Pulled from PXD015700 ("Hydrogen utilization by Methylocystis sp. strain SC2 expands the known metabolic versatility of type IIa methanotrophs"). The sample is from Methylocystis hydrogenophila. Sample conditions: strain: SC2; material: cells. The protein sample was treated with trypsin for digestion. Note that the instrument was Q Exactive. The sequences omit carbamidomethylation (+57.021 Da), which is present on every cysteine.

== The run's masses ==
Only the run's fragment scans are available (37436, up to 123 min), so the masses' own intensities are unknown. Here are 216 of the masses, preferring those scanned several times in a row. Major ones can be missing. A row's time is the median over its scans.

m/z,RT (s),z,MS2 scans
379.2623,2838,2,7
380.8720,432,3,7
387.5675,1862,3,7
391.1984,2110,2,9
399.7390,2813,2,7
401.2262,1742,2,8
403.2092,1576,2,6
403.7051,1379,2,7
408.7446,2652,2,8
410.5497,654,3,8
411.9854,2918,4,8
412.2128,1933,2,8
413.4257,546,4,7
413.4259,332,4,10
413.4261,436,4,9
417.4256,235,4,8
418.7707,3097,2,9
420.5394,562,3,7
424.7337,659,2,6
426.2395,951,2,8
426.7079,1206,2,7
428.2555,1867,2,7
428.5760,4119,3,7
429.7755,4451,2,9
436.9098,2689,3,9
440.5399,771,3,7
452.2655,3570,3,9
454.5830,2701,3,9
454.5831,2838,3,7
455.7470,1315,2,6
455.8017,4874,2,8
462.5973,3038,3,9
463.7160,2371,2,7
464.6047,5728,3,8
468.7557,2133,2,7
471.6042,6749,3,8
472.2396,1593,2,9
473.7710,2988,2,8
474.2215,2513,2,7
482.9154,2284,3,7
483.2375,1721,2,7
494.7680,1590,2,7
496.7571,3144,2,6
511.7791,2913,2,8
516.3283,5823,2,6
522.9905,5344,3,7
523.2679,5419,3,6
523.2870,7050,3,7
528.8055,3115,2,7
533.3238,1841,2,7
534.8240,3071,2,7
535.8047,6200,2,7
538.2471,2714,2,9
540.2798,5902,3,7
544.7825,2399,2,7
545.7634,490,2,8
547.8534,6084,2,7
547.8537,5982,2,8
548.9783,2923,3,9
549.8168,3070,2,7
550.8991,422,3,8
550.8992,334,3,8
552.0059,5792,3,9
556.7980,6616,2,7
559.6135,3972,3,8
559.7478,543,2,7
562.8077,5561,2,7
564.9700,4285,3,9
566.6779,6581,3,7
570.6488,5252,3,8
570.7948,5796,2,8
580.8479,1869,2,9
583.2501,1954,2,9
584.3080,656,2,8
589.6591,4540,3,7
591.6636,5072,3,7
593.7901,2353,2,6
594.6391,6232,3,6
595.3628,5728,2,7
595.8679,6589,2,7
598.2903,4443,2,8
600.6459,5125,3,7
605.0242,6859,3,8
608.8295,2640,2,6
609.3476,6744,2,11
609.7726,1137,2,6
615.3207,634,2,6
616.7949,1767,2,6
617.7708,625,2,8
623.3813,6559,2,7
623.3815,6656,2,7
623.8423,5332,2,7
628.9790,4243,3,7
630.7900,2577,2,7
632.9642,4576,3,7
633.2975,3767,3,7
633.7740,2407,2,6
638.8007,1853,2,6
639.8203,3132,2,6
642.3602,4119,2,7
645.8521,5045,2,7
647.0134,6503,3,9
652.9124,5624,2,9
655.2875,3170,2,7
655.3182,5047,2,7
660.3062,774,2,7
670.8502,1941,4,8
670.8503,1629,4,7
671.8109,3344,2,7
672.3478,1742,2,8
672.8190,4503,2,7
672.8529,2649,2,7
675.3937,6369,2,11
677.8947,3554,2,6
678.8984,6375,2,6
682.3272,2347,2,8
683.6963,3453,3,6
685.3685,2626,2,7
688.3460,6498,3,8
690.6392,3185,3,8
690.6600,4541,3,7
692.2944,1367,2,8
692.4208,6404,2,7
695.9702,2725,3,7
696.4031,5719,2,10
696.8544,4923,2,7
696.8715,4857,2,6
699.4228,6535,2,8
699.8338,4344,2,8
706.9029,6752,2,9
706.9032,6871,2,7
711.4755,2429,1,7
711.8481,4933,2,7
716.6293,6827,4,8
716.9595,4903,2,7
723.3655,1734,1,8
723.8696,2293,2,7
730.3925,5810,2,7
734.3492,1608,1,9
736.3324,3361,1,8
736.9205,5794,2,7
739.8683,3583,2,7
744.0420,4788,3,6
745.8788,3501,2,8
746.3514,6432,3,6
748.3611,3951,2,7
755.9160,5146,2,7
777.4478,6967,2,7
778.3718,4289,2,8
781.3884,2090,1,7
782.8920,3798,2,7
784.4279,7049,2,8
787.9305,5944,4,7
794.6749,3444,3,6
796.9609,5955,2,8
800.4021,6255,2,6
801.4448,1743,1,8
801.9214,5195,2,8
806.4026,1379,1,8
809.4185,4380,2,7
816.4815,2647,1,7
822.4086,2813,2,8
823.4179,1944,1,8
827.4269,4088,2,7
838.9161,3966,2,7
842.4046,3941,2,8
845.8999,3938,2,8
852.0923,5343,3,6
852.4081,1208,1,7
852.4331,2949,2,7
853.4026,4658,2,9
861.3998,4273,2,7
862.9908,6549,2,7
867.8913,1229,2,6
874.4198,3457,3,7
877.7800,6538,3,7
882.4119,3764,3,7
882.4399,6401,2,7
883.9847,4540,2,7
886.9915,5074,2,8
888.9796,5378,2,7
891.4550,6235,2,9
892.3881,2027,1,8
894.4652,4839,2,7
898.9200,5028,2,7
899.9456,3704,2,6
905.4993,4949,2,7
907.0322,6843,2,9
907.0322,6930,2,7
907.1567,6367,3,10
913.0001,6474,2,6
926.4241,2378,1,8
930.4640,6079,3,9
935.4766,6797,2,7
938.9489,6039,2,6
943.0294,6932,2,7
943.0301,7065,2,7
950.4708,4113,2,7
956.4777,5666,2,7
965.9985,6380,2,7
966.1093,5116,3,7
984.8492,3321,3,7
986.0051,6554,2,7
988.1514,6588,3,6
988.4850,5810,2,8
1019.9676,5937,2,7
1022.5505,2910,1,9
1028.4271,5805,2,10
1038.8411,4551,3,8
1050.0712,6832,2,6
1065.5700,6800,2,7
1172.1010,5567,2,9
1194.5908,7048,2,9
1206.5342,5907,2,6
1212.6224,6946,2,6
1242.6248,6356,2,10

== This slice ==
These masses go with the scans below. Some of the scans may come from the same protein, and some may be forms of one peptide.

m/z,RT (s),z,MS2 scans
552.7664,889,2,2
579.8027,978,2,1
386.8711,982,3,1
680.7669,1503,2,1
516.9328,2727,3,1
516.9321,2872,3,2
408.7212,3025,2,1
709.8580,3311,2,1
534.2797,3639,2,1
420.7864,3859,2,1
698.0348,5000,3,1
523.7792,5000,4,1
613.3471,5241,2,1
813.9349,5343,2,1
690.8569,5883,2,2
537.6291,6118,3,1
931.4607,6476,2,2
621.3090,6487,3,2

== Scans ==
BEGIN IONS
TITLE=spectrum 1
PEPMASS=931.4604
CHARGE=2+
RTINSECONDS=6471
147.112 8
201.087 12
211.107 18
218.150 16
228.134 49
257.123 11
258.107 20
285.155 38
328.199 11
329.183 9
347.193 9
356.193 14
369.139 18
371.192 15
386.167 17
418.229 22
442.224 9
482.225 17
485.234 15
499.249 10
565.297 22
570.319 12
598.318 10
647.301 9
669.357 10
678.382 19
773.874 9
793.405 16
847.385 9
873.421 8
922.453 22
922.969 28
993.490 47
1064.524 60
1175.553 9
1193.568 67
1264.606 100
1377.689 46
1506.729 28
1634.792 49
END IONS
Ions assigned:
147.112	y1 +K
218.150	y2 +A
347.193	y3 +E
418.229	y4 +A
565.297	y5 +F
678.382	y6 +L
793.405	y7 +D
922.453	y8 +E
993.490	y9 +A
1064.524	y10 +A
1193.568	y11 +E
1264.606	y12 +A
1377.689	y13 +L
1506.729	y14 +E
1634.792	y16 +GA
228.134	b2 +VQ
285.155	b3 +G
356.193	b4 +A
485.234	b5 +E
598.318	b6 +L
669.357	b7 +A
329.183	y3-H2O
1175.553	y11-H2O
873.421	y17-NH3^2
211.107	b2-NH3
328.199	a4
201.087	int(AE)
257.123	int(QGA)
258.107	int(GAE)
371.192	int(GAEL)
386.167	int(QGAE)
Likeliest peptide: VQGAELAEAAEDLFAEAK - secure
Protein: DUF5132 domain-containing protein (EHO51_12460, A0A3G8MBT4, Methylocystis rosea)

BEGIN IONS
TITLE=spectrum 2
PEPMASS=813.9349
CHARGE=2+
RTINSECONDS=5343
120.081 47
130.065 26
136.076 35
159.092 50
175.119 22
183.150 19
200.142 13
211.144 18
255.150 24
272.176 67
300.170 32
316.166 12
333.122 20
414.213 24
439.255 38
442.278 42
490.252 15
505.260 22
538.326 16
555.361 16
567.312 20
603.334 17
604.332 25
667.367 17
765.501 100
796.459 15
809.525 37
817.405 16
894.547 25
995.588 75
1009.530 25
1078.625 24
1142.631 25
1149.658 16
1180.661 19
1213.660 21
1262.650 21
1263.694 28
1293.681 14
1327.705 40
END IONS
Ions assigned:
175.119	y1 +R
442.278	y4 +GPI
555.361	y5 +L
765.501	y7 +PL
894.547	y8 +E
995.588	y9 +T
1142.631	y10 +M(+15.99)
1213.660	y11 +A
1327.705	y12 +N
300.170	b2 +WL
414.213	b3 +N
1078.625	y10-CH4SO
1149.658	y11-CH4SO
272.176	a2
183.150	int(PL-CO)
211.144	int(PL)
333.122	int(NAM(+15.99))
159.092	W immonium
Likeliest peptide: WLNAM(+15.99)TEPLLGPIR - secure
Protein: YggT family protein (EHO51_06310, A0A3G8M5D8, Methylocystis rosea)

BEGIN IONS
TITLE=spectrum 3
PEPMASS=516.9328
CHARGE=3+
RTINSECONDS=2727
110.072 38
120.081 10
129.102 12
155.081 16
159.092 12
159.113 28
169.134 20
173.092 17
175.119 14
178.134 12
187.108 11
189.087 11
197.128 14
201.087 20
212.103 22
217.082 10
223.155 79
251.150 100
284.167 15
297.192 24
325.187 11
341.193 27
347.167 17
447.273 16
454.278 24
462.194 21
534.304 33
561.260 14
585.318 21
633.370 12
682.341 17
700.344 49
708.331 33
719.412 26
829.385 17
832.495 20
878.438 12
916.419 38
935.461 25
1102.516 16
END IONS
Ions assigned: no ion series assigned
Likeliest peptide: not identified

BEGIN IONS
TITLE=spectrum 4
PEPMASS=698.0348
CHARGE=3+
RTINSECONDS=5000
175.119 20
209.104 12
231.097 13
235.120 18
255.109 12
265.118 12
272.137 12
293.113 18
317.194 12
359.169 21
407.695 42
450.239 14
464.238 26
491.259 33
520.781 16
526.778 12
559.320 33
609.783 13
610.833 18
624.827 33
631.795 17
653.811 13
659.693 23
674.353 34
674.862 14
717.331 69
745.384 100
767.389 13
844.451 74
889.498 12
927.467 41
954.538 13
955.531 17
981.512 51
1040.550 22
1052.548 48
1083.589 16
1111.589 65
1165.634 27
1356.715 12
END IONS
Ions assigned:
175.119	y1 +R
317.194	y3 +AA
559.320	y5 +LE
674.353	y6 +D
745.384	y7 +A
844.451	y8 +V
981.512	y9 +H
491.259	y9^2
1052.548	y10 +A
526.778	y10^2
1165.634	y11 +I
659.693	y18^3
272.137	b2 +DR
717.331	b6
359.169	b6^2
407.695	b7^2 +P
927.467	b8 +L
464.238	b8^2
1040.550	b9 +I
520.781	b9^2
1111.589	b10 +A
624.827	b11^2 +H
767.389	b14^2 +VAD
255.109	b2-NH3
1083.589	a10
209.104	int(AH)
Likeliest peptide: DRPSFNPLIAHVADLEAAR - secure
Protein: Threonylcarbamoyl-AMP synthase (F7D13_01785, A0ABX6EDL3, Methylocystis rosea)

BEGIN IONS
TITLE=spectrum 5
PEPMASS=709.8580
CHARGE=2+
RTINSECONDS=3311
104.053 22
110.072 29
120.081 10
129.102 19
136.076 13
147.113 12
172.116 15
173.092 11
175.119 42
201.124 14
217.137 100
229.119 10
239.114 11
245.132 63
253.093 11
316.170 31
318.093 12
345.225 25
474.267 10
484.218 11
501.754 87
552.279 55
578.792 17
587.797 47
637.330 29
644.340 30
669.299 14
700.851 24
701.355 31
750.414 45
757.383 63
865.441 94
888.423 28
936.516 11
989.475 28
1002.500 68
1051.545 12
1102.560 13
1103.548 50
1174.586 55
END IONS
Ions assigned:
175.119	y1 +R
345.225	y3 +GI
474.267	y4 +E
637.330	y5 +Y
750.414	y6 +L
865.441	y7 +D
1002.500	y8 +H
501.754	y8^2
1103.548	y9 +T
552.279	y9^2
1174.586	y10 +A
587.797	y10^2
644.340	y11^2 +L
245.132	b2 +ML
316.170	b3 +A
669.299	b6 +THD
578.792	y10-H2O^2
217.137	a2
700.851	prec-H2O^2
173.092	int(AT)
201.124	int(DL-CO)
229.119	int(DL)
239.114	int(TH)
253.093	int(HD)
104.053	M immonium
110.072	H immonium
136.076	Y immonium
701.355	prec-H2O^2 13C
Likeliest peptide: MLATHDLYEGIR - secure
Protein: 3-hydroxyisobutyryl-CoA hydrolase (EHO51_11175, A0A3G8M7J0, Methylocystis rosea)

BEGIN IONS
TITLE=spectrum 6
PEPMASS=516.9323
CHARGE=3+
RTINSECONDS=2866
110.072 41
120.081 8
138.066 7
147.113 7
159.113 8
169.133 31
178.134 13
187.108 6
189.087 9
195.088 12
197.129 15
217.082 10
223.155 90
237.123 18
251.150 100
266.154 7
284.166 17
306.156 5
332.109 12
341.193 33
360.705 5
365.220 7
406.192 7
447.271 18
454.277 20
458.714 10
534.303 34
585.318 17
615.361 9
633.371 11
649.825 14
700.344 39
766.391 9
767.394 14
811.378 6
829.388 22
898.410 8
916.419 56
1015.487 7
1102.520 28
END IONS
Ions assigned:
147.113	y1 +K
341.193	y3 +GH
454.277	y4 +I
585.318	y5 +M
700.344	y6 +D
829.388	y7 +E
916.419	y8 +S
458.714	y8^2
1015.487	y9 +V
649.825	y12^2 +P(+15.99)VA
251.150	b2 +HI
534.303	b5 +P(+15.99)VA
633.371	b6 +V
360.705	b7^2 +S
811.378	y7-H2O
406.192	y7-H2O^2
898.410	y8-H2O
615.361	b6-H2O
223.155	a2
159.113	int(VS-CO)
187.108	int(VS)
189.087	int(SE-CO)
195.088	int(GH)
217.082	int(SE)
332.109	int(SED)
110.072	H immonium
Likeliest peptide: HIP(+15.99)VAVSEDMIGHK - secure
Protein: Small ribosomal subunit protein uS19 (rpsS, A0A3G8M6Y3, Methylocystis rosea)

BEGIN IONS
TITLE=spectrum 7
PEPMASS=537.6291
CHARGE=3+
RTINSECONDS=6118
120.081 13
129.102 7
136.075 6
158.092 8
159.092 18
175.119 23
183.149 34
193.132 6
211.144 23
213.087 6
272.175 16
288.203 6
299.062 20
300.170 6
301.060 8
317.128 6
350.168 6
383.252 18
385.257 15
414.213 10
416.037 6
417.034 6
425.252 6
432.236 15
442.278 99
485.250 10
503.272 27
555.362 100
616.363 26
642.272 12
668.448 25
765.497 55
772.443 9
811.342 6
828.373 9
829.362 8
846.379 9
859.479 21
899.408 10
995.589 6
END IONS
Against scan 2, the neutral mass is about 15.99 Da lighter. Recurring here: scan 2's b2, b3, y1, y4, y5, y7 and y9.
Ions assigned:
175.119	y1 +R
288.203	y2 +I
385.257	y3 +P
193.132	y3^2
442.278	y4 +G
555.362	y5 +L
668.448	y6 +L
765.497	y7 +P
383.252	y7^2
995.589	y9 +TE
300.170	b2 +WL
414.213	b3 +N
485.250	b4 +A
846.379	b7 +MTE
158.092	y1-NH3
425.252	y4-NH3
828.373	b7-H2O
829.362	b7-NH3
272.175	a2
183.149	int(PL-CO)
211.144	int(PL)
317.128	int(NAM)
159.092	W immonium
Likeliest peptide: WLNAMTEPLLGPIR - secure
Protein: YggT family protein (EHO51_06310, A0A3G8M5D8, Methylocystis rosea)

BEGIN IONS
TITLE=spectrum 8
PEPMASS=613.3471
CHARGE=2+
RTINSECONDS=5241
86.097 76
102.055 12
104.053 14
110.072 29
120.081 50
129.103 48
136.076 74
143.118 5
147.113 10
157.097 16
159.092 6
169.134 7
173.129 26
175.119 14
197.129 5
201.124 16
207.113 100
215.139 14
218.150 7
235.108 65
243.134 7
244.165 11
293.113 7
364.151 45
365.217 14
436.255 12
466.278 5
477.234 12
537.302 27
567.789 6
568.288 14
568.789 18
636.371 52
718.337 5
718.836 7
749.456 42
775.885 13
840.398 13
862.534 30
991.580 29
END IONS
Ions assigned:
147.113	y1 +K
218.150	y2 +A
365.217	y3 +F
436.255	y4 +A
537.302	y5 +T
636.371	y6 +V
749.456	y7 +I
862.534	y8 +L
991.580	y9 +E
235.108	b2 +AY
364.151	b3 +E
477.234	b4 +L
129.103	y1-H2O
201.124	y2-NH3
207.113	a2
215.139	int(EL-CO)
243.134	int(EL)
293.113	int(YE)
86.097	L/I immonium
102.055	E immonium
120.081	F immonium
136.076	Y immonium
Likeliest peptide: AYELIVTAFAK - secure
Protein: Tim44 domain-containing protein (F7D13_09320, A0ABX6EHF8, Methylocystis rosea)

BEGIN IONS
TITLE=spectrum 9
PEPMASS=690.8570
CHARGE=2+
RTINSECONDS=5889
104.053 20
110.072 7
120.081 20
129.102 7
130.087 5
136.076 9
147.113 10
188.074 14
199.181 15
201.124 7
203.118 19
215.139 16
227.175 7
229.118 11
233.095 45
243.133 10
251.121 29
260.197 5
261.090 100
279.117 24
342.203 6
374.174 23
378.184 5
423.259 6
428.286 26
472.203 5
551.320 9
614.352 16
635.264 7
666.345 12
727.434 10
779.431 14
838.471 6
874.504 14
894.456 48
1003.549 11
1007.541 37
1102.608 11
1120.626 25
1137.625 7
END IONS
Ions assigned: no ion series assigned
Likeliest peptide: none found
Part of the spectrum fits: FMVEFLGEPLAK [z=2] - y1 147.113, b2 279.117, b3 378.184, y4 428.286, y6 614.352, y7 727.434, y8 874.504, y9 1003.549, y10 1102.608

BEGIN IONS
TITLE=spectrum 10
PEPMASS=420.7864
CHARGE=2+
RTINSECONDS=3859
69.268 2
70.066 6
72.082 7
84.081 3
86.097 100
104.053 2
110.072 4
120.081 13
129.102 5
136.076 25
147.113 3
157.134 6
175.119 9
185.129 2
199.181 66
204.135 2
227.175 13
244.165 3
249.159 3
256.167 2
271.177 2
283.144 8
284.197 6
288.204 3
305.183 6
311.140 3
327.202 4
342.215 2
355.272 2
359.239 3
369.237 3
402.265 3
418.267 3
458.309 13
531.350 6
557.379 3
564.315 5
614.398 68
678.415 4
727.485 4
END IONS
Ions assigned:
175.119	y1 +R
288.204	y2 +I
359.239	y3 +A
458.309	y4 +V
557.379	y5 +V
614.398	y6 +G
727.485	y7 +I
227.175	b2 +LI
284.197	b3 +G
271.177	y2-NH3
342.215	y3-NH3
199.181	a2
157.134	int(AI-CO)
185.129	int(AI)
256.167	int(GVV)
327.202	int(GVVA)
72.082	V immonium
86.097	L/I immonium
Likeliest peptide: LIGVVAIR - secure
Protein: Magnesium transporter (F7D13_11520, A0ABX6ELH7, Methylocystis rosea)
Looks chimeric with: YFLLTGK [z=2] - y1 147.113, y2 204.135, y3 305.183, b2 311.140, y4 418.267, y5 531.350, y6 678.415

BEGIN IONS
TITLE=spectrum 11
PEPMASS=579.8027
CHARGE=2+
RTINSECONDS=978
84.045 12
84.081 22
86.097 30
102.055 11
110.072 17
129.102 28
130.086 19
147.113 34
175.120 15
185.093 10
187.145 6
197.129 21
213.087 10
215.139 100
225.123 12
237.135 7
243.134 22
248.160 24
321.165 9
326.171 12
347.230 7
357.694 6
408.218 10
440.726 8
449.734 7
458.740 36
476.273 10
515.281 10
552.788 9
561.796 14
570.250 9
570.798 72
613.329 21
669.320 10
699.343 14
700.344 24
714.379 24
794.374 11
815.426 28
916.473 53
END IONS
Ions assigned:
147.113	y1 +K
248.160	y2 +T
347.230	y3 +V
476.273	y4 +E
613.329	y5 +H
714.379	y6 +T
357.694	y6^2
815.426	y7 +T
408.218	y7^2
916.473	y8 +T
458.740	y8^2
515.281	y9^2 +L
243.134	b2 +EL
129.102	y1-H2O
130.086	y1-NH3
449.734	y8-H2O^2
225.123	b2-H2O
326.171	b3-H2O
794.374	b7-H2O
102.055	a1
215.139	a2
570.798	prec-H2O^2
84.045	E-H2O immonium
84.081	K-NH3 immonium
86.097	L/I immonium
110.072	H immonium
Likeliest peptide: ELTTTHEVTK - secure
Protein: NfeD-like C-terminal domain-containing protein (F7D13_10310, A0ABX6EIY3, Methylocystis rosea)

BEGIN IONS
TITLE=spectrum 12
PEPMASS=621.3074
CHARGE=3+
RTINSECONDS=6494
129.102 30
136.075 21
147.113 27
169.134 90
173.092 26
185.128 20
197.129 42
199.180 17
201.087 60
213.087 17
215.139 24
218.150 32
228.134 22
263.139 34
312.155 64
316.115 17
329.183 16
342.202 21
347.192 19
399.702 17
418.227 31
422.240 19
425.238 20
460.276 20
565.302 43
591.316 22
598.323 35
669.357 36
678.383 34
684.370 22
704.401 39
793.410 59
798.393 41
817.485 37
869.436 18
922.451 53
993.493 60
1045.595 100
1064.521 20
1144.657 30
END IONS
The same neutral mass as scan 1, at another charge and at about the same time. Shared peaks include that scan's y3, y4, y5, y6, y7, y8, y9 and y10.
Ions assigned:
147.113	y1 +K
218.150	y2 +A
347.192	y3 +E
418.227	y4 +A
565.302	y5 +F
678.383	y6 +L
793.410	y7 +D
922.451	y8 +E
993.493	y9 +A
1064.521	y10 +A
228.134	b2 +VQ
598.323	b6
669.357	b7 +A
798.393	b8 +E
869.436	b9 +A
129.102	y1-H2O
329.183	y3-H2O
173.092	int(AE-CO)
185.128	int(LA)
201.087	int(AE)
316.115	int(AED)
Likeliest peptide: VQGAELAEAAEDLFAEAK - secure
Protein: DUF5132 domain-containing protein (EHO51_12460, A0A3G8MBT4, Methylocystis rosea)

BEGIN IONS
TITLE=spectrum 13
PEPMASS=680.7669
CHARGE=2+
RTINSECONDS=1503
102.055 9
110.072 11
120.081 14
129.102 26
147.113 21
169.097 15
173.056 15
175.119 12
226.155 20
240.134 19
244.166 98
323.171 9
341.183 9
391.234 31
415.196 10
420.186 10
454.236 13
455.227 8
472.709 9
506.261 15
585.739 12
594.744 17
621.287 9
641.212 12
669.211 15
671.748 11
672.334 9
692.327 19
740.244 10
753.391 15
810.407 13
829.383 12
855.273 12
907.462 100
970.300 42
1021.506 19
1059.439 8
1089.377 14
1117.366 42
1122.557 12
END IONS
Ions assigned: no ion series assigned
Likeliest peptide: none found

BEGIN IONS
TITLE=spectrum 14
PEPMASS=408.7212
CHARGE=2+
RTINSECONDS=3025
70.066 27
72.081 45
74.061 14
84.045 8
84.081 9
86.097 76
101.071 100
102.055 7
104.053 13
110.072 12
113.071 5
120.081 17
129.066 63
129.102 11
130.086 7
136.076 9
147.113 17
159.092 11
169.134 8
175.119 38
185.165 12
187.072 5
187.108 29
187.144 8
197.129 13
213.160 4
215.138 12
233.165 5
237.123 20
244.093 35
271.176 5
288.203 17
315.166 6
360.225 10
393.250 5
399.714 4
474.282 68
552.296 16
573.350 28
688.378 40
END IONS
Ions assigned:
175.119	y1 +R
288.203	y2 +L
474.282	y3 +W
573.350	y4 +V
688.378	y5 +D
129.066	b2 +GA
244.093	b3 +D
271.176	y2-NH3
101.071	a2
399.714	prec-H2O^2
187.072	int(AD)
72.081	V immonium
86.097	L/I immonium
159.092	W immonium
Likeliest peptide: GADVWLR - secure
Protein: MxaH protein (F7D13_08060, A0ABX6EJF0, Methylocystis rosea)

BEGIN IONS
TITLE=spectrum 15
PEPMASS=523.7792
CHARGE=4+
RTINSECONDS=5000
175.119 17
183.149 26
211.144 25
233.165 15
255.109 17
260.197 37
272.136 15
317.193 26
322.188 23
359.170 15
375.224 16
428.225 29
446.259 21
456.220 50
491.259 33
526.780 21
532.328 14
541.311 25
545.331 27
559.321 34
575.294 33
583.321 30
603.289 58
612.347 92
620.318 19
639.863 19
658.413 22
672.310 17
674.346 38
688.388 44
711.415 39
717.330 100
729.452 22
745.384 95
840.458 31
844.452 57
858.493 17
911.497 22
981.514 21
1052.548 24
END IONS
Same neutral mass as scan 4, at another charge and at about the same time. Recurring here: that scan's y5, y6, y7, y8, y9, y9^2, y10 and y10^2.
Ions assigned:
175.119	y1 +R
317.193	y3 +AA
559.321	y5 +LE
674.346	y6 +D
745.384	y7 +A
844.452	y8 +V
981.514	y9 +H
491.259	y9^2
1052.548	y10 +A
526.780	y10^2
583.321	y11^2 +I
639.863	y12^2 +L
688.388	y13^2 +P
272.136	b2 +DR
456.220	b4 +PS
603.289	b5 +F
717.330	b6 +N
359.170	b6^2
428.225	y4-H2O
541.311	y5-H2O
255.109	b2-NH3
575.294	a5
183.149	int(PL-CO)
211.144	int(PL)
322.188	int(IAH)
532.328	int(PLIAH)
Likeliest peptide: DRPSFNPLIAHVADLEAAR - secure
Protein: Threonylcarbamoyl-AMP synthase (F7D13_01785, A0ABX6EDL3, Methylocystis rosea)

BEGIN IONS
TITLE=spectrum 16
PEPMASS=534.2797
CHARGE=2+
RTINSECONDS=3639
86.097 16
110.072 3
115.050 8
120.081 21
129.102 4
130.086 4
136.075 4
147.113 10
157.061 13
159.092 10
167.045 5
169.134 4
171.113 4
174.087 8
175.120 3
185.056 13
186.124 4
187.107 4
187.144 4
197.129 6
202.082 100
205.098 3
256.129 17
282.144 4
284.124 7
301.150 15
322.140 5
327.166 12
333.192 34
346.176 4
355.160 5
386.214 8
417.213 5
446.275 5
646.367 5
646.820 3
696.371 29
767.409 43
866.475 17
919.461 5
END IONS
Ions assigned:
147.113	y1 +K
333.192	y2 +W
446.275	y3 +I
696.371	y5 +YS
767.409	y6 +A
866.475	y7 +V
202.082	b2 +SN
301.150	b3 +V
129.102	y1-H2O
130.086	y1-NH3
185.056	b2-NH3
284.124	b3-NH3
355.160	b4-NH3
174.087	a2
171.113	int(VA)
322.140	int(AYS)
86.097	L/I immonium
136.075	Y immonium
159.092	W immonium
Likeliest peptide: SNVAYSIWK - secure
Protein: YggT family protein (EHO51_06310, A0A3G8M5D8, Methylocystis rosea)

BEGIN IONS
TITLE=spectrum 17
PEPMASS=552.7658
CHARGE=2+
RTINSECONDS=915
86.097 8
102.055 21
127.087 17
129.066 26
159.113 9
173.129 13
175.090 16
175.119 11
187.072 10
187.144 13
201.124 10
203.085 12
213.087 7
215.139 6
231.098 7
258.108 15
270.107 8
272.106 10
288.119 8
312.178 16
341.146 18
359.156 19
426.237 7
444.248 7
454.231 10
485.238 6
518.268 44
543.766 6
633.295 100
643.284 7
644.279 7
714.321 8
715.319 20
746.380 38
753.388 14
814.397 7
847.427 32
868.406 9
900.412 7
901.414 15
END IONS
Ions assigned:
175.119	y1 +R
518.268	y5
633.295	y6 +D
746.380	y7 +I
847.427	y8 +T
129.066	b2 +AG
258.108	b3 +E
359.156	b4 +T
341.146	b4-H2O
454.231	b5-H2O
543.766	prec-H2O^2
187.072	int(GE)
187.144	int(TI-CO)
213.087	int(ET-H2O)
215.139	int(TI)
231.098	int(ET)
270.107	int(GET-H2O)
288.119	int(GET)
86.097	L/I immonium
102.055	E immonium
Likeliest peptide: AGETIDGGQTR - secure
Protein: Tim44 domain-containing protein (F7D13_09320, A0ABX6EHF8, Methylocystis rosea)

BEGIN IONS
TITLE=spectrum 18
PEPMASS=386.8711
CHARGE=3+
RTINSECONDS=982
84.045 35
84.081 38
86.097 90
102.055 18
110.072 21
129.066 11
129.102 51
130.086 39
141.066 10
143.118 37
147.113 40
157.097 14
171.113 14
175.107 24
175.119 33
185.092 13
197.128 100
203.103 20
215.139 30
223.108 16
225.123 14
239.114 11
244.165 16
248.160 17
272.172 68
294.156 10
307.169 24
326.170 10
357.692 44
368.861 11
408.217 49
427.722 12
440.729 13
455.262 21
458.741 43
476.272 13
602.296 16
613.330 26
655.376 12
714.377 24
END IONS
The same neutral mass as scan 11, in a different charge state and at about the same time. Shared peaks include that scan's y1, y2, y4, y5, y6, y6^2, y7^2 and y8^2.
Ions assigned:
147.113	y1 +K
248.160	y2 +T
476.272	y4 +EV
613.330	y5 +H
307.169	y5^2
714.377	y6 +T
357.692	y6^2
408.217	y7^2 +T
458.741	y8^2 +T
129.102	y1-H2O
130.086	y1-NH3
225.123	b2-H2O
326.170	b3-H2O
102.055	a1
215.139	a2
175.107	int(TT-CO)
185.092	int(TT-H2O)
203.103	int(TT)
239.114	int(TH)
84.045	E-H2O immonium
84.081	K-NH3 immonium
86.097	L/I immonium
110.072	H immonium
Likeliest peptide: ELTTTHEVTK - secure
Protein: NfeD-like C-terminal domain-containing protein (F7D13_10310, A0ABX6EIY3, Methylocystis rosea)

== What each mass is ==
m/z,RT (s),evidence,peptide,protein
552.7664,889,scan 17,AGETIDGGQTR,Tim44 domain-containing protein (A0ABX6EHF8)
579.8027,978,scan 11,ELTTTHEVTK,NfeD-like C-terminal domain-containing protein (A0ABX6EIY3)
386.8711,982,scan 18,ELTTTHEVTK,NfeD-like C-terminal domain-containing protein (A0ABX6EIY3)
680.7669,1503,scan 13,unlabelled,-
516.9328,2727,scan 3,unlabelled,-
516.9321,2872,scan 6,HIP(+15.99)VAVSEDMIGHK,rpsS
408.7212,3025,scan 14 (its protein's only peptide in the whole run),GADVWLR,MxaH protein (A0ABX6EJF0) (rests on one peptide)
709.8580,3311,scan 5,MLATHDLYEGIR,3-hydroxyisobutyryl-CoA hydrolase (A0A3G8M7J0)
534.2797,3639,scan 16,SNVAYSIWK,YggT family protein (A0A3G8M5D8)
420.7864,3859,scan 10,LIGVVAIR,Magnesium transporter (A0ABX6ELH7)
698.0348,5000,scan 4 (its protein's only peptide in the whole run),DRPSFNPLIAHVADLEAAR,Threonylcarbamoyl-AMP synthase (A0ABX6EDL3) (rests on one peptide)
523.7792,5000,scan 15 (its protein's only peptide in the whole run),DRPSFNPLIAHVADLEAAR,Threonylcarbamoyl-AMP synthase (A0ABX6EDL3) (rests on one peptide)
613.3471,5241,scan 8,AYELIVTAFAK,Tim44 domain-containing protein (A0ABX6EHF8)
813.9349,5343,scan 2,WLNAM(+15.99)TEPLLGPIR,YggT family protein (A0A3G8M5D8)
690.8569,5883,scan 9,unlabelled,-
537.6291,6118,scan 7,WLNAMTEPLLGPIR,YggT family protein (A0A3G8M5D8)
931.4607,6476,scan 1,VQGAELAEAAEDLFAEAK,DUF5132 domain-containing protein (A0A3G8MBT4)
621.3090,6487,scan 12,VQGAELAEAAEDLFAEAK,DUF5132 domain-containing protein (A0A3G8MBT4)

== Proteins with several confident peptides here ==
- Scans 2, 7 and 16: 2 peptides of YggT family protein (EHO51_06310, A0A3G8M5D8, Methylocystis rosea). These scans cover residues 39-61 of its 98 residues.
- Scans 8 and 17: 2 peptides of Tim44 domain-containing protein (F7D13_09320, A0ABX6EHF8, Methylocystis rosea). These scans cover residues 113-123 and 195-205 of its 233 residues.